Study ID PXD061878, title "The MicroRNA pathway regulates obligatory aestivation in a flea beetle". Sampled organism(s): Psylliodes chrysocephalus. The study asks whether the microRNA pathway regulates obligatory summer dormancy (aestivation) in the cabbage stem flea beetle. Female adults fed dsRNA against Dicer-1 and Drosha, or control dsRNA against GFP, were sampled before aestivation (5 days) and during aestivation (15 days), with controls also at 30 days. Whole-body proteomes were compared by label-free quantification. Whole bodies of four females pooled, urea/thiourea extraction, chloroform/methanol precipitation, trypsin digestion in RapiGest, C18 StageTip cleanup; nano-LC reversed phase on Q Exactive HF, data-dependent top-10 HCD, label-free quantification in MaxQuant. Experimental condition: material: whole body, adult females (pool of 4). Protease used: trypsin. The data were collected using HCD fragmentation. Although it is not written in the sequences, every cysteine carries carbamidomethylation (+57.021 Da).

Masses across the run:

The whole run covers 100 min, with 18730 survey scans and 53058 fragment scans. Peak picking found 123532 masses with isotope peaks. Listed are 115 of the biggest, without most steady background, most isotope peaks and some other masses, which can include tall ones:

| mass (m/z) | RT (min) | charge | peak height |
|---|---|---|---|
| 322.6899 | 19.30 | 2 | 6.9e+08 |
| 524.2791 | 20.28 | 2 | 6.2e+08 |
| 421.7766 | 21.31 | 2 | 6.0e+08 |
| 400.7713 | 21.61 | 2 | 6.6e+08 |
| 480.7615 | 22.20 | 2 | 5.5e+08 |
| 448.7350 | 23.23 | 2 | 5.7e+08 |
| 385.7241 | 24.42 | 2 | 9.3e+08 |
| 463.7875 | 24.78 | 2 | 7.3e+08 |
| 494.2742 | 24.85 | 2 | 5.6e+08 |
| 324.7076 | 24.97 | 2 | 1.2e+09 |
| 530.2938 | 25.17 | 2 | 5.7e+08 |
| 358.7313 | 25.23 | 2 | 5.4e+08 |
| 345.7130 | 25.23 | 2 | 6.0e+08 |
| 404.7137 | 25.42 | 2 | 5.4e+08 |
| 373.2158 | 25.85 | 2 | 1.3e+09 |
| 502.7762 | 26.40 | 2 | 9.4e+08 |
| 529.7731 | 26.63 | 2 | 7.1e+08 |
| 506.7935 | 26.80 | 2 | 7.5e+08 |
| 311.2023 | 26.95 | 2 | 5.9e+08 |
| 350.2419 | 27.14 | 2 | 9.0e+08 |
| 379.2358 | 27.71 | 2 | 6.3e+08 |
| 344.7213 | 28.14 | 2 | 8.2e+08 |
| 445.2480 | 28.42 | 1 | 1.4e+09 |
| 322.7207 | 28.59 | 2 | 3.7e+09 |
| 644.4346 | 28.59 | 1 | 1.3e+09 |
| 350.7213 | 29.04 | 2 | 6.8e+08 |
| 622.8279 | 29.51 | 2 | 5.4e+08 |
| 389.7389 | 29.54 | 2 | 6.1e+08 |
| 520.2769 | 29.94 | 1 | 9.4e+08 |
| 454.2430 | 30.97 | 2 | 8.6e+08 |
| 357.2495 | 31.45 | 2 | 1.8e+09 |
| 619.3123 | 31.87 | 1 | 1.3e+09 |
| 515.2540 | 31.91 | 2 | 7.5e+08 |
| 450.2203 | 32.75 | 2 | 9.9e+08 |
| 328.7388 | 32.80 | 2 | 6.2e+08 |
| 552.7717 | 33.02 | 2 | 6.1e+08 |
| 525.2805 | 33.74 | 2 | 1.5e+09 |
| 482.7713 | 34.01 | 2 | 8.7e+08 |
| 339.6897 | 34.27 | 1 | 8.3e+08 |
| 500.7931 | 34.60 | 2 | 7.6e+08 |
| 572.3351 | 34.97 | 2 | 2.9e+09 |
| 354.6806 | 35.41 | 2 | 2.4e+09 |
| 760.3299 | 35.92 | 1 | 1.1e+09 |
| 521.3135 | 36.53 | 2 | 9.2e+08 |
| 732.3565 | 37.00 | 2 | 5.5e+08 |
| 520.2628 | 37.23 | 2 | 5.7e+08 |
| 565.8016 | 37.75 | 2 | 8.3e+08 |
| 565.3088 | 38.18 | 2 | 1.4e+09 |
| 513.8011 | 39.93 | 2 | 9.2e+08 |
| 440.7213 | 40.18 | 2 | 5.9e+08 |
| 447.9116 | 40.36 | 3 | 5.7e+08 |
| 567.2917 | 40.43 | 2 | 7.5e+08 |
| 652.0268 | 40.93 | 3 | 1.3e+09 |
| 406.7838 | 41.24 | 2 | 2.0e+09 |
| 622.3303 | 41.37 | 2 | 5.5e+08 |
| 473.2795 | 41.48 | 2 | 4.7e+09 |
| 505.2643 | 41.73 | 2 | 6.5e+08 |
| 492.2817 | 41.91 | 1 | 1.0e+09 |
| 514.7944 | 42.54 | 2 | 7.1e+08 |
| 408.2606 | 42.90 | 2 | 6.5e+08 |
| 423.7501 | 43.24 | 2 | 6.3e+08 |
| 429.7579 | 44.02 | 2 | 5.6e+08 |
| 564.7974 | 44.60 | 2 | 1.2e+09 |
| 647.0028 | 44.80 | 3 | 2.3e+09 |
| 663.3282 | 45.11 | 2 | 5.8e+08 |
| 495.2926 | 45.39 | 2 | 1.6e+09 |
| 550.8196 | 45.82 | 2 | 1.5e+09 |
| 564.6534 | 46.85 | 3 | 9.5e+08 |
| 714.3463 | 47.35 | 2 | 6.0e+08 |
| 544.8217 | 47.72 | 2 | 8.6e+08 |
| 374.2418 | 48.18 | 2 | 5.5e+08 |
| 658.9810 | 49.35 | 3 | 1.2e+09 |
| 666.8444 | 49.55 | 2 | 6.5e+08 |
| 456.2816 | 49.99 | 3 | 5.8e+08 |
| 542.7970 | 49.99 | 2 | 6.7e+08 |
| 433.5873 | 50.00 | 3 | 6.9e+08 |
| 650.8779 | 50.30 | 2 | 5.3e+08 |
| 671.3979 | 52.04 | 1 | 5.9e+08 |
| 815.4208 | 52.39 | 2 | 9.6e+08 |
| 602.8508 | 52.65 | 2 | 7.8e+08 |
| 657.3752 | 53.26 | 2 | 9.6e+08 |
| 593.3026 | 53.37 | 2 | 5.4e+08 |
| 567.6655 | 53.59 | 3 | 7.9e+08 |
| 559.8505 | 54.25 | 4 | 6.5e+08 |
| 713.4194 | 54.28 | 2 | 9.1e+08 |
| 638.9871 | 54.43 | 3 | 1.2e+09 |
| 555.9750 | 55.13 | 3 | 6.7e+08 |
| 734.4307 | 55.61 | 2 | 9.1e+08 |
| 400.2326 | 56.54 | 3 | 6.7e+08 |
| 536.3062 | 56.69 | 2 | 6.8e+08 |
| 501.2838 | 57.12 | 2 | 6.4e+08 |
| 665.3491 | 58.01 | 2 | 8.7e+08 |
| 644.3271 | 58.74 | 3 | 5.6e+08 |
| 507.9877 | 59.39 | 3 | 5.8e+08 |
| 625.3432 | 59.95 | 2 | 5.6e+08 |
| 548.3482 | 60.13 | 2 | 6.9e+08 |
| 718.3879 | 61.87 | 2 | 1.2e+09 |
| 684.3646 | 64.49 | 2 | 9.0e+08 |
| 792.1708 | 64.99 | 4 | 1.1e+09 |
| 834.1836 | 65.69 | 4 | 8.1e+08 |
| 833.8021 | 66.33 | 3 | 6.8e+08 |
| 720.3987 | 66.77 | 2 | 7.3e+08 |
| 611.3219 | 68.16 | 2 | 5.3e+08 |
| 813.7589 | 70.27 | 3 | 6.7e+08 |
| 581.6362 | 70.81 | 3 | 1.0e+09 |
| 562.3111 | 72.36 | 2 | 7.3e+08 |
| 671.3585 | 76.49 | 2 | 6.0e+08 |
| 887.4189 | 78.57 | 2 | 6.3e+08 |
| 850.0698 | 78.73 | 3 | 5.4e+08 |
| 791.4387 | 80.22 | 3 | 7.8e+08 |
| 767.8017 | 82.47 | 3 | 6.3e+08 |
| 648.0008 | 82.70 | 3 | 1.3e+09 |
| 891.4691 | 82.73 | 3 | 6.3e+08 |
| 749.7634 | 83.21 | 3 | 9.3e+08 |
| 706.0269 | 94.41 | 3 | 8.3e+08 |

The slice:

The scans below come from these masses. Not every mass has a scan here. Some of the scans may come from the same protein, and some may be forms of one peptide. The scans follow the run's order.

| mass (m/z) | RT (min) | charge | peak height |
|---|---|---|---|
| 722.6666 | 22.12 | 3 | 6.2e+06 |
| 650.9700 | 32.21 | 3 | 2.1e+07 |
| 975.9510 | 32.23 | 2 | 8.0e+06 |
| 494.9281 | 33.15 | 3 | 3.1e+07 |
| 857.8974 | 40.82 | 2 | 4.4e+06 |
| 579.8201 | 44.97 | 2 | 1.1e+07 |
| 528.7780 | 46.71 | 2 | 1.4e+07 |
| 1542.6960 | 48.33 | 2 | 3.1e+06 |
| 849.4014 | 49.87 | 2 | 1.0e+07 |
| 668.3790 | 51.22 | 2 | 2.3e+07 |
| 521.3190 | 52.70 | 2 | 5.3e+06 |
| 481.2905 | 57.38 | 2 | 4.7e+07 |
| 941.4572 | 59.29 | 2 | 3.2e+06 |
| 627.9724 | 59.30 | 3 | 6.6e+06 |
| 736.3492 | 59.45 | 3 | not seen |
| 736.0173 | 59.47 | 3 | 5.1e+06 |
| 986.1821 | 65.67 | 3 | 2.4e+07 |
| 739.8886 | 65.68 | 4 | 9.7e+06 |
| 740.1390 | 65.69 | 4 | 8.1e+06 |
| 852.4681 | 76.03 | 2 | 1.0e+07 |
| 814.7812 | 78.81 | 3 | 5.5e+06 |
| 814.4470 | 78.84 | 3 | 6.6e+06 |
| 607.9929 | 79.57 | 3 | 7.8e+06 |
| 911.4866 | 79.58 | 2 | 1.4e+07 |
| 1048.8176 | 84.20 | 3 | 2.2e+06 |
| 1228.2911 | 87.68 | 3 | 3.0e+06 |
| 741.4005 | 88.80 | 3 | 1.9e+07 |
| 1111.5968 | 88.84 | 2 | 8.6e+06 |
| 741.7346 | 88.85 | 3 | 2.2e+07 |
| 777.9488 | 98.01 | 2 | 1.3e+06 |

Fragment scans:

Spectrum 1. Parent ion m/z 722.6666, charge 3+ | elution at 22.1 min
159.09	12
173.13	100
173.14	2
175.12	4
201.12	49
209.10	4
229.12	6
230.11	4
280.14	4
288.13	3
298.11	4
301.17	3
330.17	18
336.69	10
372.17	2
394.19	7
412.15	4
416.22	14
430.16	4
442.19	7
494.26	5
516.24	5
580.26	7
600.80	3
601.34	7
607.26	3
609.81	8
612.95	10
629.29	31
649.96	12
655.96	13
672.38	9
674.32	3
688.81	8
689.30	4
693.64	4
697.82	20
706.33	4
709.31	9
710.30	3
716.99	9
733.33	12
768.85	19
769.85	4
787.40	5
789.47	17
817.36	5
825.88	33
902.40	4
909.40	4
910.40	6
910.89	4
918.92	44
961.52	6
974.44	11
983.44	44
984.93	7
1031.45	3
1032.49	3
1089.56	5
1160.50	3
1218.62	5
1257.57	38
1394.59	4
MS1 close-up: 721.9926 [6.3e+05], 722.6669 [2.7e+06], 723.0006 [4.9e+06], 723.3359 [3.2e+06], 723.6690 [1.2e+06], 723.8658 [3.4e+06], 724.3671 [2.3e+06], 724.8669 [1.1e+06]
Annotation: 175.12 (y_1+), 416.22 (y_4+), 601.34 (y_6+), 301.17 (y_6++), 672.38 (y_7+), 336.69 (y_7++), 787.40 (y_8+), 1257.57 (y_12+), 629.29 (y_12++), 697.82 (y_13++), 733.33 (y_14++), 768.85 (y_15++), 825.88 (y_16++), 918.92 (y_17++), 612.95 (y_17+++), 983.44 (y_18++), 655.96 (y_18+++), 201.12 (b_2+), 330.17 (b_3+), 688.81 (y_13-H2O++), 689.30 (y_13-NH3++), 817.36 (y_16-NH3++), 910.40 (y_17-NH3++), 974.44 (y_18-H2O++), 1031.45 (y_19-NH3++), 173.13 (a_2+), 716.99 (precursor-NH3+++), 209.10 (internal AH), 280.14 (internal AAH), 372.17 (internal WNA), 159.09 (imm. W)
Call: SLEWNAAHPEEDDAGKGSPR
Conf.: confident
Source protein: Uncharacterized protein (PSYICH_LOCUS5428, A0A9P0GC42)

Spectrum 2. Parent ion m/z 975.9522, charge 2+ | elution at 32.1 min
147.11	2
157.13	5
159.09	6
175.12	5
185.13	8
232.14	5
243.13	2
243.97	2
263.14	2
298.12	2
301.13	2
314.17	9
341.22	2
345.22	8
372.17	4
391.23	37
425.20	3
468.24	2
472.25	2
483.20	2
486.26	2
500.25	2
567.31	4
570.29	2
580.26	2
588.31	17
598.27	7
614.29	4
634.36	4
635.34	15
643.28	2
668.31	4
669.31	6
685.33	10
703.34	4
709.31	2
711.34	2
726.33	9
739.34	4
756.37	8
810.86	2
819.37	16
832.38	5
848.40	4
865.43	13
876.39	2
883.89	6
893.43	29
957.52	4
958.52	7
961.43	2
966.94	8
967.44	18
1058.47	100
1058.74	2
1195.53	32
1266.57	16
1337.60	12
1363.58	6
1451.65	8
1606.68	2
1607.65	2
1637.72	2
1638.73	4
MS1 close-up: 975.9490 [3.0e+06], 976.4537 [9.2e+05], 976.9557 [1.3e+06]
Annotation: 175.12 (y_1+), 232.14 (y_2+), 345.22 (y_3+), 588.31 (y_5+), 703.34 (y_6+), 832.38 (y_7+), 961.43 (y_8+), 1058.47 (y_9+), 1195.53 (y_10+), 598.27 (y_10++), 1266.57 (y_11+), 1337.60 (y_12+), 669.31 (y_12++), 1451.65 (y_13+), 726.33 (y_13++), 1637.72 (y_14+), 819.37 (y_14++), 883.89 (y_15++), 185.13 (b_2+), 314.17 (b_3+), 500.25 (b_4+), 614.29 (b_5+), 685.33 (b_6+), 756.37 (b_7+), 893.43 (b_8+), 1363.58 (b_12+), 1606.68 (b_14+), 810.86 (y_14-NH3++), 668.31 (b_6-NH3+), 739.34 (b_7-NH3+), 876.39 (b_8-NH3+), 157.13 (a_2+), 865.43 (a_8+), 966.94 (precursor-H2O++), 967.44 (precursor-NH3++), 243.13 (internal LE), 301.13 (internal WN), 372.17 (internal WNA), 159.09 (imm. W), 1638.73 (y_14+ 13C)
Call: ALEWNAAHPEEDNEIGR
Conf.: confident
Source protein: Uncharacterized protein (PSYICH_LOCUS5423, A0A9P0CTY3)

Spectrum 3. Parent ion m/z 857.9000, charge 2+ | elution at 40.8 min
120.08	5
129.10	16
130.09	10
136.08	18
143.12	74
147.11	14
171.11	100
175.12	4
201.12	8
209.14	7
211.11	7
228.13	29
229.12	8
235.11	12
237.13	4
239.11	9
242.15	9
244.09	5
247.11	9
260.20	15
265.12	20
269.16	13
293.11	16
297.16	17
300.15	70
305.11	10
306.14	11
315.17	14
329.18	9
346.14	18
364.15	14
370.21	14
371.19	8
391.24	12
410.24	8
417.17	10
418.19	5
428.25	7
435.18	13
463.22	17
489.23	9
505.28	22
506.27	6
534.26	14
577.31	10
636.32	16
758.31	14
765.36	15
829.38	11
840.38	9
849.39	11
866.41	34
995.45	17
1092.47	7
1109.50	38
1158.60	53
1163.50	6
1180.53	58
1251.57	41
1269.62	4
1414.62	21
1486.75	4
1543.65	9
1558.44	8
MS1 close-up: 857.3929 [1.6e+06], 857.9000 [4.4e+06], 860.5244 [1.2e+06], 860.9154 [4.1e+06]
Annotation: 147.11 (y_1+), 260.20 (y_2+), 391.24 (y_3+), 505.28 (y_4+), 1414.62 (y_12+), 171.11 (b_2+), 300.15 (b_3+), 129.10 (y_1-H2O+), 130.09 (y_1-NH3+), 143.12 (a_2+), 120.08 (imm. F)
Call: AVEFAANETEM(ox)NMLK selected as M+1
Conf.: leaning
Source protein: Dipeptidyl peptidase 3 (PSYICH_LOCUS7963, A0A9P0CVY9), if the peptide is right

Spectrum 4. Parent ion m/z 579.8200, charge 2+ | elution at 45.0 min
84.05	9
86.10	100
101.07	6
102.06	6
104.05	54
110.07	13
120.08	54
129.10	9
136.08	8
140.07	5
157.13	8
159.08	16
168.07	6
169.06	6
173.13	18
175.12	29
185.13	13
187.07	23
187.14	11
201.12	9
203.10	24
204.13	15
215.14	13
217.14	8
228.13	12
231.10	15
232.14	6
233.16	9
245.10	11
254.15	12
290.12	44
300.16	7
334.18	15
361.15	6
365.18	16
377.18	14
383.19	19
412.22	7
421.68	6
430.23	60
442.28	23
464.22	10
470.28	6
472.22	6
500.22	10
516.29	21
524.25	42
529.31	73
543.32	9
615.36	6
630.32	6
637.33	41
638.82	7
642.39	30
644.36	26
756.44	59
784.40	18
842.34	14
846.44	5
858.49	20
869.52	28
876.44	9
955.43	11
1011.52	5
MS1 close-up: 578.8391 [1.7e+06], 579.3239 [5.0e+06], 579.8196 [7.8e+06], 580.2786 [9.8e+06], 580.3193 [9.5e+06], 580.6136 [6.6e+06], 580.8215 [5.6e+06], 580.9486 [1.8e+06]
Annotation: 175.12 (y_1+), 232.14 (y_2+), 442.28 (y_4+), 529.31 (y_5+), 642.39 (y_6+), 756.44 (y_7+), 869.52 (y_8+), 159.08 (b_2+), 290.12 (b_3+), 500.22 (b_5-NH3+), 412.22 (internal NISP), 86.10 (imm. L/I), 104.05 (imm. M)
Call: TGMLNISPIGR
Conf.: confident
Source protein: Phosphomannomutase (PSYICH_LOCUS5670, A0A9P0CUF2)
Another precursor seems to contribute: TETMHQNLFLFSDR (3+, m/z 580.28): 231.10 (b_2+), 377.18 (y_3+), 524.25 (y_4+), 637.33 (y_5+), 784.40 (y_6+), 842.34 (b_7+), 955.43 (b_8+), 1011.52 (y_8+)

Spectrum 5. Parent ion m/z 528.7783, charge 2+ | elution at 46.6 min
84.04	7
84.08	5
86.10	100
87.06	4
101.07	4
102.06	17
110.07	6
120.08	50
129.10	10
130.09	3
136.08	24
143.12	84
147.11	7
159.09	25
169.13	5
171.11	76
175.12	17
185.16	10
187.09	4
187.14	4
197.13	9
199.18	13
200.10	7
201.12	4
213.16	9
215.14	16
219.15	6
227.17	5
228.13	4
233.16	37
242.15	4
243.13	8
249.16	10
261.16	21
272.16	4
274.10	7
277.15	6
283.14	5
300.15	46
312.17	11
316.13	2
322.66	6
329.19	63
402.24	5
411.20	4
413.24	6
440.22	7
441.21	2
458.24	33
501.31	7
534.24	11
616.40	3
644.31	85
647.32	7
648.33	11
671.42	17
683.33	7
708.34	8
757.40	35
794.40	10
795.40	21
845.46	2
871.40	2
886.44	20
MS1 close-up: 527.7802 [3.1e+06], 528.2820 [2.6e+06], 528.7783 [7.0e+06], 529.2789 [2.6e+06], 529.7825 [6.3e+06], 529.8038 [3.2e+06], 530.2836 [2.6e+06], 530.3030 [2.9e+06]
Annotation: 175.12 (y_1+), 329.19 (y_3+), 458.24 (y_4+), 644.31 (y_5+), 322.66 (y_5++), 757.40 (y_6+), 886.44 (y_7+), 171.11 (b_2+), 300.15 (b_3+), 413.24 (b_4+), 312.17 (y_3-NH3+), 440.22 (y_4-H2O+), 441.21 (y_4-NH3+), 143.12 (a_2+), 272.16 (a_3+), 215.14 (internal LE-CO), 243.13 (internal LE), 316.13 (internal WE), 84.04 (imm. E-H2O), 86.10 (imm. L/I), 102.06 (imm. E), 159.09 (imm. W)
Call: GLELWEPGR
Conf.: confident
Source protein: Dipeptidyl peptidase 3 (PSYICH_LOCUS7963, A0A9P0CVY9)

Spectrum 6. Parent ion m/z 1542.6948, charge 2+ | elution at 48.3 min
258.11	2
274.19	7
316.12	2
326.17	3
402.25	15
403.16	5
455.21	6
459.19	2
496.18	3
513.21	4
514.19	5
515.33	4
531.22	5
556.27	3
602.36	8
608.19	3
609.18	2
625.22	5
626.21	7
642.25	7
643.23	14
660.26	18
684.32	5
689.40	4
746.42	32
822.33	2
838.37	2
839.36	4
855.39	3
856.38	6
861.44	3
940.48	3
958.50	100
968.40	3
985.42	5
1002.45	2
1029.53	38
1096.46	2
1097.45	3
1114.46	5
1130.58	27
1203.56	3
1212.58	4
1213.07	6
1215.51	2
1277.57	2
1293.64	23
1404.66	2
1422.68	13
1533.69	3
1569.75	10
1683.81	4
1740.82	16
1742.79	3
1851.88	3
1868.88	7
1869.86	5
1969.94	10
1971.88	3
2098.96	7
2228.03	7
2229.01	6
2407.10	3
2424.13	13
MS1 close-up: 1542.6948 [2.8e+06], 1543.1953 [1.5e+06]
Annotation: 274.19 (y_2+), 402.25 (y_3+), 515.33 (y_4+), 602.36 (y_5+), 689.40 (y_6+), 746.42 (y_7+), 861.44 (y_8+), 958.50 (y_9+), 1029.53 (y_10+), 1130.58 (y_11+), 1293.64 (y_12+), 1422.68 (y_13+), 1569.75 (y_14+), 1683.81 (y_15+), 1740.82 (y_16+), 1868.88 (y_17+), 1969.94 (y_18+), 2098.96 (y_19+), 2228.03 (y_20+), 2424.13 (y_22+), 1212.58 (y_22++), 316.12 (b_3+), 403.16 (b_4+), 531.22 (b_5+), 660.26 (b_6+), 856.38 (b_8+), 985.42 (b_9+), 1114.46 (b_10+), 1215.51 (b_11+), 940.48 (y_9-H2O+), 1404.66 (y_13-H2O+), 2407.10 (y_22-NH3+), 1203.56 (y_22-H2O++), 513.21 (b_5-H2O+), 514.19 (b_5-NH3+), 642.25 (b_6-H2O+), 643.23 (b_6-NH3+), 838.37 (b_8-H2O+), 839.36 (b_8-NH3+), 968.40 (b_9-NH3+), 1096.46 (b_10-H2O+), 1097.45 (b_10-NH3+), 1533.69 (precursor-NH3++), 258.11 (internal QE), 326.17 (internal EPV), 455.21 (internal EPVE), 459.19 (internal NSQE), 684.32 (internal PVEETQ), 1213.07 (y_22++ 13C)
Call: NSNSQEPVEETQGNFEYTAPDGSSIQVR selected as M+1
Conf.: confident
Source protein: Uncharacterized protein (PSYICH_LOCUS5428, A0A9P0GC42)

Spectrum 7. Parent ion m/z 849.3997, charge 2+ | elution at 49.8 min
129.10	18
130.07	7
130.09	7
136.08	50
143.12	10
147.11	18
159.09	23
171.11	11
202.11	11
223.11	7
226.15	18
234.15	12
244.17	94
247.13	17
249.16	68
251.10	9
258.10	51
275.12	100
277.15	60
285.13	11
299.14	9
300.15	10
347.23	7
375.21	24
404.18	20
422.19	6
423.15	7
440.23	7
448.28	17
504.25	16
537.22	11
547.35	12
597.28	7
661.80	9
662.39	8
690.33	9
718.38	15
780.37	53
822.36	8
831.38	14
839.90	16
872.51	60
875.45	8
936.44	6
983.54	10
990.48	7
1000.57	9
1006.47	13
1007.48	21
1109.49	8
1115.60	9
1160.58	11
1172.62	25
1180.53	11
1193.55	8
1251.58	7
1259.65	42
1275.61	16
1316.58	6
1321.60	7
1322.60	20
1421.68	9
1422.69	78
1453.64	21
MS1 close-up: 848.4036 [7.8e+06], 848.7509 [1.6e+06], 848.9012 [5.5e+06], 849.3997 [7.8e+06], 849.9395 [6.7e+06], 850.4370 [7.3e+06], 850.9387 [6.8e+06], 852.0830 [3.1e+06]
Annotation: 147.11 (y_1+), 1109.49 (y_9+), 1180.53 (y_10+), 1251.58 (y_11+), 171.11 (b_2+), 300.15 (b_3+), 129.10 (y_1-H2O+), 130.09 (y_1-NH3+), 143.12 (a_2+)
Call: AVEFAANETEMNMLK
Conf.: leaning
Source protein: Dipeptidyl peptidase 3 (PSYICH_LOCUS7963, A0A9P0CVY9), if the peptide is right

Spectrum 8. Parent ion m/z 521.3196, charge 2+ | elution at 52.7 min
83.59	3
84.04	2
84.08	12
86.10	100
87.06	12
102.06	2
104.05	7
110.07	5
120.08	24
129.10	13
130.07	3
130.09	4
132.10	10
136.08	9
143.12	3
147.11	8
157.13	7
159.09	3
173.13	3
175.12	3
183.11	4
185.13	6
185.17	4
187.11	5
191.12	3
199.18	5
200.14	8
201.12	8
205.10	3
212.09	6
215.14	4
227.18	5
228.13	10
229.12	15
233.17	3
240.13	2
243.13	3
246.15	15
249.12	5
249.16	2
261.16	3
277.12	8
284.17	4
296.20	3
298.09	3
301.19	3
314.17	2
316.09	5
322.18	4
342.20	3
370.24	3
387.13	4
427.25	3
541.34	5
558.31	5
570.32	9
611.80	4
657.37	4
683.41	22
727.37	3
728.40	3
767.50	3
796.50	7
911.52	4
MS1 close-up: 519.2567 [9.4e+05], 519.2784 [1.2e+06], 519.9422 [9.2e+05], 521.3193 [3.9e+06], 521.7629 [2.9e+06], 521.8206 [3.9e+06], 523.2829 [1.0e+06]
Annotation: 132.10 (y_1+), 246.15 (y_2+), 370.24 (b_3+), 570.32 (b_5+), 683.41 (b_6+), 796.50 (b_7+), 228.13 (y_2-H2O+), 229.12 (y_2-NH3+), 240.13 (b_2-NH3+), 314.17 (internal LEA), 427.25 (internal LEAL), 84.04 (imm. E-H2O), 84.08 (imm. K-NH3), 86.10 (imm. L/I), 87.06 (imm. N), 102.06 (imm. E)
Call: KQLEALLNL
Conf.: confident
Source protein: Phosphomannomutase (PSYICH_LOCUS5670, A0A9P0CUF2)

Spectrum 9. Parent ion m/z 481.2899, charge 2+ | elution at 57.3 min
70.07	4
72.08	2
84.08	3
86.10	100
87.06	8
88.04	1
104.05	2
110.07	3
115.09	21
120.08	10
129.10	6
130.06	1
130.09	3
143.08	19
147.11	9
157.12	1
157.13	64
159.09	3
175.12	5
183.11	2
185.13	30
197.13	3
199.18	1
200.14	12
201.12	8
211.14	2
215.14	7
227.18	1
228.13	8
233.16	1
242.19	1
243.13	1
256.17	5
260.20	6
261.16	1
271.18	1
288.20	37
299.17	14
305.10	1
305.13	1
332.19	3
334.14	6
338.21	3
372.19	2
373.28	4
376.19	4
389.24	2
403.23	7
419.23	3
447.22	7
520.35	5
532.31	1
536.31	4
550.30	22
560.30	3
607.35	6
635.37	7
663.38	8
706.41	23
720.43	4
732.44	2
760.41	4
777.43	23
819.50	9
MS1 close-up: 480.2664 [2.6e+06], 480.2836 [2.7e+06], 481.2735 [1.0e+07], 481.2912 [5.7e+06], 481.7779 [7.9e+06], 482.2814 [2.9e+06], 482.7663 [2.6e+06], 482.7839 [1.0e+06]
Annotation: 147.11 (y_1+), 260.20 (y_2+), 373.28 (y_3+), 520.35 (y_4+), 635.37 (y_5+), 706.41 (y_6+), 819.50 (y_7+), 143.08 (b_2+), 256.17 (b_3+), 129.10 (y_1-H2O+), 130.09 (y_1-NH3+), 242.19 (y_2-H2O+), 115.09 (a_2+), 334.14 (internal ADF), 376.19 (internal DFL), 447.22 (internal IADF), 84.08 (imm. K-NH3), 86.10 (imm. L/I), 88.04 (imm. D), 120.08 (imm. F)
Call: AAIADFLLK
Conf.: confident
Source protein: Dipeptidyl peptidase 3 (PSYICH_LOCUS7963, A0A9P0CVY9)

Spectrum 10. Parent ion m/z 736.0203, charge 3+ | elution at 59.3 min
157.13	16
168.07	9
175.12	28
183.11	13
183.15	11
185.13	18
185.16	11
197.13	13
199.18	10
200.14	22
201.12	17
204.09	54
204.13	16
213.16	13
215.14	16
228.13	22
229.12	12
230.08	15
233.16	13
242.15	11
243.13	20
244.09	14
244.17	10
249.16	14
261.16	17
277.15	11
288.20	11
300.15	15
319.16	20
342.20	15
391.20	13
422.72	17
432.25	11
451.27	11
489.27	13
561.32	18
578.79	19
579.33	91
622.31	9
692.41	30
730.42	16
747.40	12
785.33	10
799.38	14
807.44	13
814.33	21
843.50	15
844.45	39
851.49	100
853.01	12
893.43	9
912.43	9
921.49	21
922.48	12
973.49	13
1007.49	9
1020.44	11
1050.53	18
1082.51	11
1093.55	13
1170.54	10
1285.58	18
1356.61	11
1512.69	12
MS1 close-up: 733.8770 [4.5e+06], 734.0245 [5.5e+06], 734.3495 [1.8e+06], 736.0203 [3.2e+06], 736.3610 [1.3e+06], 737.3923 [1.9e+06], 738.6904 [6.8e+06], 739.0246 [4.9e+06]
Annotation: 175.12 (y_1+), 561.32 (y_4+), 747.40 (y_5+), 844.45 (y_6+), 422.72 (y_6++), 973.49 (y_7+), 243.13 (b_2+), 1020.44 (b_8+), 215.14 (a_2+)
Call: ELYNHYAEVNEPWLSWR
Conf.: fairly confident
Source protein: Dipeptidyl peptidase 3 (PSYICH_LOCUS7963, A0A9P0CVY9)

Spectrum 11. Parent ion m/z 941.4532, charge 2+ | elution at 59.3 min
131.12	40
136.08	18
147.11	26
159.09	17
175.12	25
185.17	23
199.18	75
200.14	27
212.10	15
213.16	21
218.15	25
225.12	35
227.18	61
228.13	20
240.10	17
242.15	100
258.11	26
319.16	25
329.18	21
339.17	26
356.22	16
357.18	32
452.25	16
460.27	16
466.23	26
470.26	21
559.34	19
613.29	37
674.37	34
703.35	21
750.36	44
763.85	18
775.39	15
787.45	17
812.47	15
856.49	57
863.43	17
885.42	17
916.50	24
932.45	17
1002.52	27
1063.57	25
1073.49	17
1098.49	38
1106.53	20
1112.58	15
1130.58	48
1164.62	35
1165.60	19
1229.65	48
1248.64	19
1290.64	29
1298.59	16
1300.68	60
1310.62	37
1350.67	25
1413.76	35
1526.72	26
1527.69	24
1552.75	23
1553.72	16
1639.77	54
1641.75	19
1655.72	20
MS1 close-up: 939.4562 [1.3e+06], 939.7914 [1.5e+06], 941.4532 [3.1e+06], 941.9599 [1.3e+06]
Annotation: 147.11 (y_1+), 319.16 (y_3+), 466.23 (y_4+), 613.29 (y_5+), 750.36 (y_6+), 863.43 (y_7+), 1106.53 (y_9+), 1310.62 (y_11+), 763.85 (y_13++), 1655.72 (y_14+), 227.18 (b_2+), 356.22 (b_3+), 199.18 (a_2+), 932.45 (precursor-H2O++), 339.17 (internal NEI-H2O), 357.18 (internal NEI)
Call: LLESEGFNEIHFFGDK
Conf.: confident
Source protein: Phosphomannomutase (PSYICH_LOCUS5670, A0A9P0CUF2)
Another precursor seems to contribute: LQSSDGETFEIDVEIAK (2+, m/z 940.96): 218.15 (y_2+), 242.15 (b_2+), 329.18 (b_3+), 460.27 (y_4+), 559.34 (y_5+), 674.37 (y_6+), 787.45 (y_7+), 916.50 (y_8+), 1063.57 (y_9+), 1164.62 (y_10+), 1350.67 (y_12+), 1639.77 (y_15+)

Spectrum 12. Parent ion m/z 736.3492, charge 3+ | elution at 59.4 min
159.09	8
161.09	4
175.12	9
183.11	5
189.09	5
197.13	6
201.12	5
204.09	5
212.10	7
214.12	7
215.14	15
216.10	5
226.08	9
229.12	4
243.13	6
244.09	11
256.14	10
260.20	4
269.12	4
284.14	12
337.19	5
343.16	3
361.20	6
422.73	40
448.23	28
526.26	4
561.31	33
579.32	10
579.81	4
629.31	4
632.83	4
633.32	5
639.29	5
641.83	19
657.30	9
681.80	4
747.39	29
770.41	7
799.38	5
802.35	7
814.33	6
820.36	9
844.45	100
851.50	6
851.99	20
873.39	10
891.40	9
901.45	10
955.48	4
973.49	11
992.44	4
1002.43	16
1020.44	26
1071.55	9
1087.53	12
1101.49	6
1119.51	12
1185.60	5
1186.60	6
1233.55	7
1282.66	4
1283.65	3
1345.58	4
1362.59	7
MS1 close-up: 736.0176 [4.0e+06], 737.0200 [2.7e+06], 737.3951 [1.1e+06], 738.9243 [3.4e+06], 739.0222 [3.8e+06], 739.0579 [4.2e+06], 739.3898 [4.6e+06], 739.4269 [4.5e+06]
Annotation: 175.12 (y_1+), 361.20 (y_2+), 448.23 (y_3+), 561.31 (y_4+), 747.39 (y_5+), 844.45 (y_6+), 422.73 (y_6++), 973.49 (y_7+), 1087.53 (y_8+), 1186.60 (y_9+), 243.13 (b_2+), 657.30 (b_5+), 820.36 (b_6+), 891.40 (b_7+), 1020.44 (b_8+), 1119.51 (b_9+), 1233.55 (b_10+), 1362.59 (b_11+), 681.80 (b_11++), 955.48 (y_7-H2O+), 639.29 (b_5-H2O+), 802.35 (b_6-H2O+), 873.39 (b_7-H2O+), 1002.43 (b_8-H2O+), 1345.58 (b_11-NH3+), 215.14 (a_2+), 629.31 (a_5+), 183.11 (internal LS-H2O), 201.12 (internal LS), 214.12 (internal VN), 216.10 (internal NE-CO), 226.08 (internal NE-H2O), 229.12 (internal EV), 244.09 (internal NE), 256.14 (internal PW-CO), 284.14 (internal PW), 343.16 (internal EVN), 159.09 (imm. W)
Call: ELYNHYAEVNEPWLSWR selected as M+1
Conf.: confident
Source protein: Dipeptidyl peptidase 3 (PSYICH_LOCUS7963, A0A9P0CVY9)

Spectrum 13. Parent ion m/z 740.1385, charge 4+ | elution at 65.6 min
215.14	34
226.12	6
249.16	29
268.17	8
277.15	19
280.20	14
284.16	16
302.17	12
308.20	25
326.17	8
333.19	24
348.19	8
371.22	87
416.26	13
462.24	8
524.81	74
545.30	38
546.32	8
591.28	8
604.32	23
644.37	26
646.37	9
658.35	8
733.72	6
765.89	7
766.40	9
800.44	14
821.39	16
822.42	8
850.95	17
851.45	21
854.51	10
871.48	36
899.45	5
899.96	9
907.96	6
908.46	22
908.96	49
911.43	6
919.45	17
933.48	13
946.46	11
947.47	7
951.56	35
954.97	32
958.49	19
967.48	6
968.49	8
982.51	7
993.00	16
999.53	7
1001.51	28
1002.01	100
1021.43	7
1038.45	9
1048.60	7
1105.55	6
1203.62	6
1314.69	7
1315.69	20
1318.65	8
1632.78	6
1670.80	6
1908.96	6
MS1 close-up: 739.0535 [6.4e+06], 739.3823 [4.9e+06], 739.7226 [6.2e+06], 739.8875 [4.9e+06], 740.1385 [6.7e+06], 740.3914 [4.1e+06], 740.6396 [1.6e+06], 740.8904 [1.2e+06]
Annotation: 416.26 (y_3+), 545.30 (y_4+), 644.37 (y_5+), 371.22 (y_6++), 854.51 (y_7+), 951.56 (y_8+), 524.81 (y_9++), 277.15 (b_2+), 348.19 (b_3+), 462.24 (b_4+), 591.28 (b_5+), 1038.45 (b_9+), 821.39 (b_15++), 919.45 (b_17++), 954.97 (b_18++), 1021.43 (b_9-NH3+), 946.46 (b_18-NH3++), 249.16 (a_2+), 226.12 (internal QP), 268.17 (internal PVA), 308.20 (internal PPI), 326.17 (internal PVE), 604.32 (internal PQGAHL)
Call: YIANEDGFQPQGAHLPVAPPIPVEIQR selected as M+1
Conf.: confident
Source protein: Uncharacterized protein (PSYICH_LOCUS5428, A0A9P0GC42)

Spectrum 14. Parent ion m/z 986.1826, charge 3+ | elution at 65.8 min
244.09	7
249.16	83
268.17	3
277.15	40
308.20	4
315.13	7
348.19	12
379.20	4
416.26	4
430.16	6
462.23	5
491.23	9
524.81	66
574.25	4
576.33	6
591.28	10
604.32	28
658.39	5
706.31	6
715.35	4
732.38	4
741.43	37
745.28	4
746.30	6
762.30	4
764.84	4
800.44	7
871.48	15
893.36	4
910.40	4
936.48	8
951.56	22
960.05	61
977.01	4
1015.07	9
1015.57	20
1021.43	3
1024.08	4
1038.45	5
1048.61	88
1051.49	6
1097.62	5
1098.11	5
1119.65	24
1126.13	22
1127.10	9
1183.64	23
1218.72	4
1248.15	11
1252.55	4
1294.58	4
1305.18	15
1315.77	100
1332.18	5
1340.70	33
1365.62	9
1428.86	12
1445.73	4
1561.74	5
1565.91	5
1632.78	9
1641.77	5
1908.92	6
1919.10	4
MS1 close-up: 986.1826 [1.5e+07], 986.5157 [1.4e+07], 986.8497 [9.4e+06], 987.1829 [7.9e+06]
Annotation: 416.26 (y_3+), 741.43 (y_6+), 951.56 (y_8+), 1048.61 (y_9+), 524.81 (y_9++), 1119.65 (y_10+), 1218.72 (y_11+), 1315.77 (y_12+), 658.39 (y_12++), 1428.86 (y_13+), 1565.91 (y_14+), 1919.10 (y_18+), 960.05 (y_18++), 1024.08 (y_19++), 1126.13 (y_21++), 1183.64 (y_22++), 1248.15 (y_23++), 1305.18 (y_24++), 1340.70 (y_25++), 277.15 (b_2+), 348.19 (b_3+), 462.23 (b_4+), 591.28 (b_5+), 910.40 (b_8+), 1038.45 (b_9+), 764.84 (b_14++), 1641.77 (b_15+), 1908.92 (b_18+), 1015.07 (y_19-H2O++), 1015.57 (y_19-NH3++), 1332.18 (y_25-NH3++), 574.25 (b_5-NH3+), 746.30 (b_7-NH3+), 893.36 (b_8-NH3+), 1021.43 (b_9-NH3+), 249.16 (a_2+), 244.09 (internal NE), 268.17 (internal PVA), 308.20 (internal PPI), 315.13 (internal ANE), 430.16 (internal ANED), 491.23 (internal PQGAH), 604.32 (internal PQGAHL)
Call: YIANEDGFQPQGAHLPVAPPIPVEIQR
Conf.: confident
Source protein: Uncharacterized protein (PSYICH_LOCUS5428, A0A9P0GC42)

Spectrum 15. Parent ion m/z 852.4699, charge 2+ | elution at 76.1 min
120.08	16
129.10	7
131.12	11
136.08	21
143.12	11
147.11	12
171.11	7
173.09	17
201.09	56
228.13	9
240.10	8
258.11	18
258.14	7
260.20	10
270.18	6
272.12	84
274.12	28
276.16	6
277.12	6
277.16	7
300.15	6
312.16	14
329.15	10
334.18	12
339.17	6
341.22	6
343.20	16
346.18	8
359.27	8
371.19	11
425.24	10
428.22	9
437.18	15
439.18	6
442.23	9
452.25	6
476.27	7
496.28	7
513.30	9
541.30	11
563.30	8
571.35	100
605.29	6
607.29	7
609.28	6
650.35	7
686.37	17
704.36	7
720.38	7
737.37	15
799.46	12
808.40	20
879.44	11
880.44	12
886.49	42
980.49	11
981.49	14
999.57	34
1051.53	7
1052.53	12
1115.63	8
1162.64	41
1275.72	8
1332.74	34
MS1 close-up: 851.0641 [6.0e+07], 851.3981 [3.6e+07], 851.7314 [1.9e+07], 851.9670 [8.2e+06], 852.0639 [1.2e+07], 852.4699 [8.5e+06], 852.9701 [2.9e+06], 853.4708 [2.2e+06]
Annotation: 147.11 (y_1+), 260.20 (y_2+), 359.27 (y_3+), 571.35 (y_5+), 686.37 (y_6+), 799.46 (y_7+), 886.49 (y_8+), 999.57 (y_9+), 1162.64 (y_10+), 1275.72 (y_11+), 1332.74 (y_12+), 201.09 (b_2+), 272.12 (b_3+), 371.19 (b_4+), 428.22 (b_5+), 541.30 (b_6+), 704.36 (b_7+), 129.10 (y_1-H2O+), 173.09 (a_2+), 343.20 (a_4+), 513.30 (a_6+), 143.12 (internal AV-CO), 171.11 (internal AV), 228.13 (internal AVG), 270.18 (internal VGL), 277.16 (internal LY), 300.15 (internal EAV), 312.16 (internal PDV), 334.18 (internal GLY), 341.22 (internal AVGL), 425.24 (internal PDVL), 136.08 (imm. Y)
Call: AEAVGLYLSLDPDVLK selected as M+1
Conf.: confident
Source protein: Dipeptidyl peptidase 3 (PSYICH_LOCUS7963, A0A9P0CVY9)

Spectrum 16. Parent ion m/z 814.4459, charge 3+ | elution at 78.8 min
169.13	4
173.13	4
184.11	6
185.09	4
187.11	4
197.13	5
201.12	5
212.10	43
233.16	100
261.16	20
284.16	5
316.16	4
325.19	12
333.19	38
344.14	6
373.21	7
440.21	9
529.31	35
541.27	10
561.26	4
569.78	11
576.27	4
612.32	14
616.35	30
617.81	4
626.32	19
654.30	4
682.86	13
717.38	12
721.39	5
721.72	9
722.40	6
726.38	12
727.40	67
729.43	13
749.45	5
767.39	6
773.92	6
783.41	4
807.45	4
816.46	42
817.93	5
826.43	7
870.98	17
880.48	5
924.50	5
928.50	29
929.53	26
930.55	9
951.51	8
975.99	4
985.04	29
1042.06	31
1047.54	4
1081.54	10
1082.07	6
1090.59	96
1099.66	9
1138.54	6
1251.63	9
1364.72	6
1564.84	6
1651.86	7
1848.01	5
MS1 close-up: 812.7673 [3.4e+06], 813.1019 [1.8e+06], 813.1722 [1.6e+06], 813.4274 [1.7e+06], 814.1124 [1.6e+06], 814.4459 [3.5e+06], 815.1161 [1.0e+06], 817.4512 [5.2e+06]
Annotation: 333.19 (y_2+), 529.31 (y_4+), 616.35 (y_5+), 729.43 (y_6+), 816.46 (y_7+), 1099.66 (y_10+), 749.45 (y_13++), 870.98 (y_15++), 928.50 (y_16++), 985.04 (y_17++), 1042.06 (y_18++), 1090.59 (y_19++), 727.40 (y_19+++), 261.16 (b_2+), 316.16 (y_2-NH3+), 1082.07 (y_19-NH3++), 1081.54 (b_9-H2O+), 233.16 (a_2+), 169.13 (internal PV-CO), 173.13 (internal LS-CO), 184.11 (internal PN-CO), 185.09 (internal SP), 197.13 (internal PV), 201.12 (internal LS), 212.10 (internal PN), 284.16 (internal SPV), 325.19 (internal IPN), 440.21 (internal PNID)
Call: FIPNIDQDRLEGLLSISPVWK selected as M+1
Conf.: confident
Source protein: Dipeptidyl peptidase 3 (PSYICH_LOCUS7963, A0A9P0CVY9)

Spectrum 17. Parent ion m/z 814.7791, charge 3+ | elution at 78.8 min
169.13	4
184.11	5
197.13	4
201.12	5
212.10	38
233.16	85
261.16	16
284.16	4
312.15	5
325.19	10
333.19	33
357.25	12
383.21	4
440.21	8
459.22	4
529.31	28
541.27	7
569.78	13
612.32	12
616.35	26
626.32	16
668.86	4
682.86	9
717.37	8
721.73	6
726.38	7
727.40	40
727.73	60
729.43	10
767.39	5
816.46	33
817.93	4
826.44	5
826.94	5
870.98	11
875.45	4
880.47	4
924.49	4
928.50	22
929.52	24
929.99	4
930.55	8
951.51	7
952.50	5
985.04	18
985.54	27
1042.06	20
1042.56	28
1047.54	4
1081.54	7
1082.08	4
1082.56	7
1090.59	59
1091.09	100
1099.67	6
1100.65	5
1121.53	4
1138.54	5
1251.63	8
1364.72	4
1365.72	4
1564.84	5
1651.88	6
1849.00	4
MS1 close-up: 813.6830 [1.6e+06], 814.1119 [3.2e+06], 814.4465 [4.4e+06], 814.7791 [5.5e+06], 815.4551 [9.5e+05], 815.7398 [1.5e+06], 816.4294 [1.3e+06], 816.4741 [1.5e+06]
Annotation: 333.19 (y_2+), 529.31 (y_4+), 616.35 (y_5+), 729.43 (y_6+), 816.46 (y_7+), 870.98 (y_15++), 928.50 (y_16++), 985.04 (y_17++), 1042.06 (y_18++), 1090.59 (y_19++), 727.40 (y_19+++), 261.16 (b_2+), 1082.08 (y_19-NH3++), 1081.54 (b_9-H2O+), 233.16 (a_2+), 169.13 (internal PV-CO), 184.11 (internal PN-CO), 197.13 (internal PV), 201.12 (internal LS), 212.10 (internal PN), 284.16 (internal SPV), 325.19 (internal IPN), 383.21 (internal PVW), 440.21 (internal PNID), 727.73 (y_19+++ 13C), 985.54 (y_17++ 13C), 1042.56 (y_18++ 13C), 1091.09 (y_19++ 13C)
Call: FIPNIDQDRLEGLLSISPVWK selected as M+2
Conf.: confident
Source protein: Dipeptidyl peptidase 3 (PSYICH_LOCUS7963, A0A9P0CVY9)

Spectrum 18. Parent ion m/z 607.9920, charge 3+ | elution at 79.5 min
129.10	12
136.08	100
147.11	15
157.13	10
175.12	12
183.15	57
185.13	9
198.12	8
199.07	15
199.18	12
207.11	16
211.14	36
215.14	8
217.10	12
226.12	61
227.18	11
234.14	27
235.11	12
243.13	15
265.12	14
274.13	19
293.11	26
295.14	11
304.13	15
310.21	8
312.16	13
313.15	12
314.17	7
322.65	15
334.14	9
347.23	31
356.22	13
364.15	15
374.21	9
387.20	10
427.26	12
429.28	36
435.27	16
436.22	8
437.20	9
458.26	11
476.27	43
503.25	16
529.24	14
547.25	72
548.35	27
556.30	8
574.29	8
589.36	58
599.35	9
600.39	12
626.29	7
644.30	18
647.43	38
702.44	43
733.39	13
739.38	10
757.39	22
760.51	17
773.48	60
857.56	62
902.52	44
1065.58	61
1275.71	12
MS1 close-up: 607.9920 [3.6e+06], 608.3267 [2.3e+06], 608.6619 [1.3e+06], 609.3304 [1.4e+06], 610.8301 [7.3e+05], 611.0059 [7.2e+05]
Annotation: 147.11 (y_1+), 234.14 (y_2+), 347.23 (y_3+), 476.27 (y_4+), 589.36 (y_5+), 702.44 (y_6+), 773.48 (y_7+), 902.52 (y_8+), 1065.58 (y_9+), 1275.71 (y_11+), 235.11 (b_2+), 547.25 (b_5+), 644.30 (b_6+), 757.39 (b_7+), 129.10 (y_1-H2O+), 458.26 (y_4-H2O+), 217.10 (b_2-H2O+), 304.13 (b_3-H2O+), 529.24 (b_5-H2O+), 626.29 (b_6-H2O+), 739.38 (b_7-H2O+), 207.11 (a_2+), 157.13 (internal AL-CO), 183.15 (internal PL-CO), 185.13 (internal AL), 198.12 (internal PQ-CO), 199.18 (internal LI-CO), 211.14 (internal PL), 215.14 (internal IE-CO), 226.12 (internal PQ), 227.18 (internal LI), 243.13 (internal IE), 265.12 (internal YE-CO), 293.11 (internal YE), 295.14 (internal SPQ-H2O), 313.15 (internal SPQ), 314.17 (internal EAL), 356.22 (internal LIE), 364.15 (internal YEA), 374.21 (internal PLY), 427.26 (internal EALI), 503.25 (internal PLYE), 574.29 (internal PLYEA), 136.08 (imm. Y)
Call: FSSPQPLYEALIELSK
Conf.: confident
Source protein: Dipeptidyl peptidase 3 (PSYICH_LOCUS7963, A0A9P0CVY9)

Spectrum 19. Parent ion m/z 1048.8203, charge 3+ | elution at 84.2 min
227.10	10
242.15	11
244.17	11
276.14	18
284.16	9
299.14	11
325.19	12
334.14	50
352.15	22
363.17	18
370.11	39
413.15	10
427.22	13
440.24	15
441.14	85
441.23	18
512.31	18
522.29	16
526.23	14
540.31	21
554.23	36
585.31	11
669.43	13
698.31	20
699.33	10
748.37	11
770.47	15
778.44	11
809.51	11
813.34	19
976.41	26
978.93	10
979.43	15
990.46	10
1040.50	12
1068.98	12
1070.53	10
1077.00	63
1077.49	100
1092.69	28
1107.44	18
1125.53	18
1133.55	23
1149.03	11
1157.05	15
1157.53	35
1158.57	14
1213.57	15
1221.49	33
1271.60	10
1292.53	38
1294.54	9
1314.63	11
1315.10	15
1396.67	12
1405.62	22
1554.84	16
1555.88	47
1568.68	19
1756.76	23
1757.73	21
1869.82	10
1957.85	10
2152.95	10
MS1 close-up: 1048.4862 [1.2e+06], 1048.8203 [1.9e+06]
Annotation: 440.24 (y_3+), 698.31 (y_5+), 813.34 (y_6+), 976.41 (y_7+), 1107.44 (y_8+), 554.23 (y_8++), 1221.49 (y_9+), 1292.53 (y_10+), 1405.62 (y_11+), 1568.68 (y_12+), 1756.76 (y_14+), 1869.82 (y_15+), 978.93 (y_16++), 2152.95 (y_18+), 1077.00 (y_18++), 1133.55 (y_19++), 1314.63 (y_22++), 352.15 (b_3+), 990.46 (b_8+), 276.14 (y_4-H2O++), 334.14 (b_3-H2O+), 284.16 (internal PVS), 363.17 (internal SFQ), 526.23 (internal YSFQ), 585.31 (internal PVSLGM), 979.43 (y_16++ 13C), 1077.49 (y_18++ 13C)
Call: TSYYSFQLPVSLGMYLANMYDEEQHR selected as M+2
Conf.: confident
Source protein: Farnesyl pyrophosphate synthase (PSYICH_LOCUS1910, A0A9P0G788)

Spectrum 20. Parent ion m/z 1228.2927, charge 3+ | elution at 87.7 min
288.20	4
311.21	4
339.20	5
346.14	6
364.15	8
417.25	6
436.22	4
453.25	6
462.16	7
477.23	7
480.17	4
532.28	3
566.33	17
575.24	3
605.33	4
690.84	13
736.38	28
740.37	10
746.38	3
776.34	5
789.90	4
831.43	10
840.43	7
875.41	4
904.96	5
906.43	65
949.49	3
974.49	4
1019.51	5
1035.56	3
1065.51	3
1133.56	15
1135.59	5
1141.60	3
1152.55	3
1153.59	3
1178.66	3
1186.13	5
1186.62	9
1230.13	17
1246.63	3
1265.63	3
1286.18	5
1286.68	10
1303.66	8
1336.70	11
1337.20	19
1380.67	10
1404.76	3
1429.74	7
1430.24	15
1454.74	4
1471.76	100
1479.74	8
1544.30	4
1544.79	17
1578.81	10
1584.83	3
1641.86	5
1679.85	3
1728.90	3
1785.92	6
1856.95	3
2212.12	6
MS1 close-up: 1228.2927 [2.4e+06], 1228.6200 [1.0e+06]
Annotation: 288.20 (y_2+), 417.25 (y_3+), 532.28 (y_4+), 906.43 (y_7+), 1019.51 (y_8+), 1133.56 (y_9+), 1246.63 (y_10+), 1303.66 (y_11+), 1471.76 (y_13+), 736.38 (y_13++), 1584.83 (y_14+), 1641.86 (y_15+), 1728.90 (y_16+), 1785.92 (y_17+), 1856.95 (y_18+), 364.15 (b_3+), 477.23 (b_4+), 605.33 (b_5+), 1065.51 (b_9+), 1152.55 (b_10+), 1265.63 (b_11+), 1380.67 (b_12+), 690.84 (b_12++), 1479.74 (b_13+), 740.37 (b_13++), 1578.81 (b_14+), 789.90 (b_14++), 1679.85 (b_15+), 840.43 (b_15++), 949.49 (b_17++), 2212.12 (b_21+), 1454.74 (y_13-NH3+), 346.14 (b_3-H2O+), 831.43 (b_15-H2O++), 904.96 (b_16-H2O++), 339.20 (internal GIPA), 453.25 (internal PAGIN), 566.33 (internal PAGINI)
Call: DTFLKPDFTSLDVVTFAGSGIPAGINIPNYDEIR
Conf.: confident
Source protein: Dipeptidyl peptidase 3 (PSYICH_LOCUS7963, A0A9P0CVY9)

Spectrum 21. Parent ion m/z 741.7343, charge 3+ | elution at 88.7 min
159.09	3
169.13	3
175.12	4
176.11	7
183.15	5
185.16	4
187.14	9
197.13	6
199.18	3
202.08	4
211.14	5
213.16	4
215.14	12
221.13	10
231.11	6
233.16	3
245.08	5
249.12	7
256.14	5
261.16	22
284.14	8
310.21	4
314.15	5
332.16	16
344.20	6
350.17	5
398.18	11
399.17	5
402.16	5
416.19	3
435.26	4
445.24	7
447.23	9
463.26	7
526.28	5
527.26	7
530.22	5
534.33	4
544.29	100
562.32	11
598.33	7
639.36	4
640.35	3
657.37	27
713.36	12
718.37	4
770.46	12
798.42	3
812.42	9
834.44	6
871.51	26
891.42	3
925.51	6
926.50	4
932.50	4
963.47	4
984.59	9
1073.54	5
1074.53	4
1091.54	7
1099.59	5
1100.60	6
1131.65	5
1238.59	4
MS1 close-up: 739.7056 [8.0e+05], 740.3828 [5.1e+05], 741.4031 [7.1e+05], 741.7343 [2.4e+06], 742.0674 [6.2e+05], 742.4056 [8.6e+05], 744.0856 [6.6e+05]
Annotation: 261.16 (y_2+), 447.23 (y_3+), 544.29 (y_4+), 657.37 (y_5+), 770.46 (y_6+), 871.51 (y_7+), 984.59 (y_8+), 1131.65 (y_9+), 249.12 (b_2+), 350.17 (b_3+), 463.26 (b_4+), 562.32 (b_5+), 834.44 (b_8+), 963.47 (b_9+), 1091.54 (b_10+), 1238.59 (b_11+), 527.26 (y_4-NH3+), 640.35 (y_5-NH3+), 231.11 (b_2-H2O+), 332.16 (b_3-H2O+), 445.24 (b_4-H2O+), 1073.54 (b_10-H2O+), 1074.53 (b_10-NH3+), 221.13 (a_2+), 435.26 (a_4+), 534.33 (a_5+), 183.15 (internal LP-CO), 185.16 (internal LV-CO), 187.14 (internal TL-CO), 197.13 (internal TL-H2O), 202.08 (internal SN), 211.14 (internal LP), 213.16 (internal LV), 215.14 (internal TL), 256.14 (internal PW-CO), 284.14 (internal PW), 398.18 (internal PWN), 402.16 (internal SNAE), 159.09 (imm. W)
Call: FTTLVSNAEQFLTLLPWNK selected as M+1
Conf.: confident
Source protein: Dipeptidyl peptidase 3 (PSYICH_LOCUS7963, A0A9P0CVY9)

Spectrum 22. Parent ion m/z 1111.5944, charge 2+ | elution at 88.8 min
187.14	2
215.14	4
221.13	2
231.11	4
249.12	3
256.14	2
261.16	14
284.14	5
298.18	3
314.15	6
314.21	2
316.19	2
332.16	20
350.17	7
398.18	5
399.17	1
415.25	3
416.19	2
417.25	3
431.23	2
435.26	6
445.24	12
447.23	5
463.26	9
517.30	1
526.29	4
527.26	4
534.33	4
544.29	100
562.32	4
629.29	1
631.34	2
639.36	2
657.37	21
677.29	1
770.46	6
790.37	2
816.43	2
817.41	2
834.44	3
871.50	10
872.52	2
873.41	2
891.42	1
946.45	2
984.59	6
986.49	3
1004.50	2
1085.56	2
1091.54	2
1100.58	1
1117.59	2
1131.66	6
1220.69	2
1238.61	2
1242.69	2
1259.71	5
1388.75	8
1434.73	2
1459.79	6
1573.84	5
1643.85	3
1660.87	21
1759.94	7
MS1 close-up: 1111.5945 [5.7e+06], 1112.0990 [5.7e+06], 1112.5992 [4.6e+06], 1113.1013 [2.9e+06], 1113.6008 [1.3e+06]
Annotation: 261.16 (y_2+), 447.23 (y_3+), 544.29 (y_4+), 657.37 (y_5+), 770.46 (y_6+), 871.50 (y_7+), 984.59 (y_8+), 1131.66 (y_9+), 1259.71 (y_10+), 1388.75 (y_11+), 1459.79 (y_12+), 1573.84 (y_13+), 1660.87 (y_14+), 1759.94 (y_15+), 249.12 (b_2+), 350.17 (b_3+), 463.26 (b_4+), 562.32 (b_5+), 834.44 (b_8+), 1091.54 (b_10+), 1238.61 (b_11+), 527.26 (y_4-NH3+), 1242.69 (y_10-NH3+), 1643.85 (y_14-NH3+), 231.11 (b_2-H2O+), 332.16 (b_3-H2O+), 445.24 (b_4-H2O+), 631.34 (b_6-H2O+), 816.43 (b_8-H2O+), 817.41 (b_8-NH3+), 946.45 (b_9-NH3+), 1434.73 (b_13-H2O+), 221.13 (a_2+), 435.26 (a_4+), 534.33 (a_5+), 187.14 (internal TL-CO), 215.14 (internal TL), 256.14 (internal PW-CO), 284.14 (internal PW), 298.18 (internal TTL-H2O), 314.21 (internal TLV), 316.19 (internal TTL), 398.18 (internal PWN), 415.25 (internal TTLV)
Call: FTTLVSNAEQFLTLLPWNK
Conf.: confident
Source protein: Dipeptidyl peptidase 3 (PSYICH_LOCUS7963, A0A9P0CVY9)

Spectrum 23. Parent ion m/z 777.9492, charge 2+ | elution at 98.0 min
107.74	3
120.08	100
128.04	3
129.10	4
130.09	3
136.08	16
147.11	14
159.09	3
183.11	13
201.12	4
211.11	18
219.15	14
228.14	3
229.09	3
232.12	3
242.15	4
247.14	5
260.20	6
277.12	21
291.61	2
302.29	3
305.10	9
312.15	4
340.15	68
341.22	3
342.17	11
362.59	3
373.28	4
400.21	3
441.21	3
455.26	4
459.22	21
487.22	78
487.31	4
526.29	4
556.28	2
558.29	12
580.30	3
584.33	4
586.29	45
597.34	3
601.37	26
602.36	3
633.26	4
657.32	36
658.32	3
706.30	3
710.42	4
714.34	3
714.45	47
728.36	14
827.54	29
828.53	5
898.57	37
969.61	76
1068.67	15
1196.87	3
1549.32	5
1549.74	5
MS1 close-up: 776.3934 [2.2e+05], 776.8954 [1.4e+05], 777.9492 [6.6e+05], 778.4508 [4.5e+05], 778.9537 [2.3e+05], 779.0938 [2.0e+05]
Annotation: 147.11 (y_1+), 260.20 (y_2+), 373.28 (y_3+), 601.37 (y_5+), 714.45 (y_6+), 827.54 (y_7+), 898.57 (y_8+), 969.61 (y_9+), 1068.67 (y_10+), 211.11 (b_2+), 340.15 (b_3+), 487.22 (b_4+), 586.29 (b_5+), 657.32 (b_6+), 728.36 (b_7+), 129.10 (y_1-H2O+), 130.09 (y_1-NH3+), 584.33 (y_5-NH3+), 183.11 (a_2+), 312.15 (a_3+), 459.22 (a_4+), 558.29 (a_5+), 219.15 (internal FV-CO), 228.14 (internal LN), 229.09 (internal NN), 242.15 (internal VAA), 247.14 (internal FV), 277.12 (internal EF), 342.17 (internal LNN), 120.08 (imm. F)
Call: (pyro)-QVEFVAAILNNLLK
Conf.: confident
Source protein: Rho GTPase-activating protein 190 (PSYICH_LOCUS8433, A0A9P0CZB2)

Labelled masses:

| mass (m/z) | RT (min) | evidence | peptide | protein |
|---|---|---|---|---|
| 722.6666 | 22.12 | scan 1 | SLEWNAAHPEEDDAGKGSPR | Uncharacterized protein (A0A9P0GC42) |
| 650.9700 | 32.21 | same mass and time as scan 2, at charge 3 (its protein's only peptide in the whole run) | ALEWNAAHPEEDNEIGR | Uncharacterized protein (A0A9P0CTY3) (rests on one peptide) |
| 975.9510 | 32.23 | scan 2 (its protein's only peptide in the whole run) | ALEWNAAHPEEDNEIGR | Uncharacterized protein (A0A9P0CTY3) (rests on one peptide) |
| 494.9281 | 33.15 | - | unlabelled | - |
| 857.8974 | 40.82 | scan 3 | AVEFAANETEM(ox)NMLK selected as M+1 (uncertain) | Dipeptidyl peptidase 3 (A0A9P0CVY9), if the peptide is right |
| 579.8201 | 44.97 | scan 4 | TGMLNISPIGR | Phosphomannomutase (A0A9P0CUF2) |
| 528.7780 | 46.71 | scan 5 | GLELWEPGR | Dipeptidyl peptidase 3 (A0A9P0CVY9) |
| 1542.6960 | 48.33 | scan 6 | NSNSQEPVEETQGNFEYTAPDGSSIQVR selected as M+1 | Uncharacterized protein (A0A9P0GC42) |
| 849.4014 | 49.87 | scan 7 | AVEFAANETEMNMLK (uncertain) | Dipeptidyl peptidase 3 (A0A9P0CVY9), if the peptide is right |
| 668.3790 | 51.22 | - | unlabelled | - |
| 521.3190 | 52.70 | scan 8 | KQLEALLNL | Phosphomannomutase (A0A9P0CUF2) |
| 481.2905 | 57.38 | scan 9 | AAIADFLLK | Dipeptidyl peptidase 3 (A0A9P0CVY9) |
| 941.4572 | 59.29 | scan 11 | LLESEGFNEIHFFGDK | Phosphomannomutase (A0A9P0CUF2) |
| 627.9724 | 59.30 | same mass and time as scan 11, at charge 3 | LLESEGFNEIHFFGDK | Phosphomannomutase (A0A9P0CUF2) |
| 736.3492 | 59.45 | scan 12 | ELYNHYAEVNEPWLSWR selected as M+1 | Dipeptidyl peptidase 3 (A0A9P0CVY9) |
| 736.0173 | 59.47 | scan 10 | ELYNHYAEVNEPWLSWR | Dipeptidyl peptidase 3 (A0A9P0CVY9) |
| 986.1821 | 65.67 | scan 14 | YIANEDGFQPQGAHLPVAPPIPVEIQR | Uncharacterized protein (A0A9P0GC42) |
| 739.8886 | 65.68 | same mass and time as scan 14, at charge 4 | YIANEDGFQPQGAHLPVAPPIPVEIQR | Uncharacterized protein (A0A9P0GC42) |
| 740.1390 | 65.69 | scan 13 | YIANEDGFQPQGAHLPVAPPIPVEIQR selected as M+1 | Uncharacterized protein (A0A9P0GC42) |
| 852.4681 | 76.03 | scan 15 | AEAVGLYLSLDPDVLK selected as M+1 | Dipeptidyl peptidase 3 (A0A9P0CVY9) |
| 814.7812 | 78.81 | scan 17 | FIPNIDQDRLEGLLSISPVWK selected as M+2 | Dipeptidyl peptidase 3 (A0A9P0CVY9) |
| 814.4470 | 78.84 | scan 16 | FIPNIDQDRLEGLLSISPVWK selected as M+1 | Dipeptidyl peptidase 3 (A0A9P0CVY9) |
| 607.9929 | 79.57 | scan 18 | FSSPQPLYEALIELSK | Dipeptidyl peptidase 3 (A0A9P0CVY9) |
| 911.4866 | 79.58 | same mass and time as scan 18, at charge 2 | FSSPQPLYEALIELSK | Dipeptidyl peptidase 3 (A0A9P0CVY9) |
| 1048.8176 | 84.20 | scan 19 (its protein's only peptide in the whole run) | TSYYSFQLPVSLGMYLANMYDEEQHR selected as M+2 | Farnesyl pyrophosphate synthase (A0A9P0G788) (rests on one peptide) |
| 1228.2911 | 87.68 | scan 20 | DTFLKPDFTSLDVVTFAGSGIPAGINIPNYDEIR | Dipeptidyl peptidase 3 (A0A9P0CVY9) |
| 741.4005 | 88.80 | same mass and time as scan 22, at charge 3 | FTTLVSNAEQFLTLLPWNK | Dipeptidyl peptidase 3 (A0A9P0CVY9) |
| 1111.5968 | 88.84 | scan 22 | FTTLVSNAEQFLTLLPWNK | Dipeptidyl peptidase 3 (A0A9P0CVY9) |
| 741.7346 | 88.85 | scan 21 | FTTLVSNAEQFLTLLPWNK selected as M+1 | Dipeptidyl peptidase 3 (A0A9P0CVY9) |
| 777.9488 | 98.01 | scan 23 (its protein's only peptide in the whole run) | (pyro)-QVEFVAAILNNLLK | Rho GTPase-activating protein 190 (A0A9P0CZB2) (rests on one peptide) |

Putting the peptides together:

- Scans 1, 6, 13 and 14: 3 peptides of Uncharacterized protein (PSYICH_LOCUS5428, A0A9P0GC42). These scans cover residues 70-144 of its 146 residues.
- Scans 4, 8 and 11: 3 peptides of Phosphomannomutase (PSYICH_LOCUS5670, A0A9P0CUF2). These scans cover residues 125-135, 196-211 and 240-248 of its 248 residues.
- Scans 5, 9, 10, 12, 15, 16, 17, 18, 20, 21 and 22: 8 peptides of Dipeptidyl peptidase 3 (PSYICH_LOCUS7963, A0A9P0CVY9). These scans cover residues 118-138, 332-350, 355-388, 497-512, 540-548, 596-604, 619-635 and 680-695 of its 701 residues. Scans 3 and 7 may belong here too.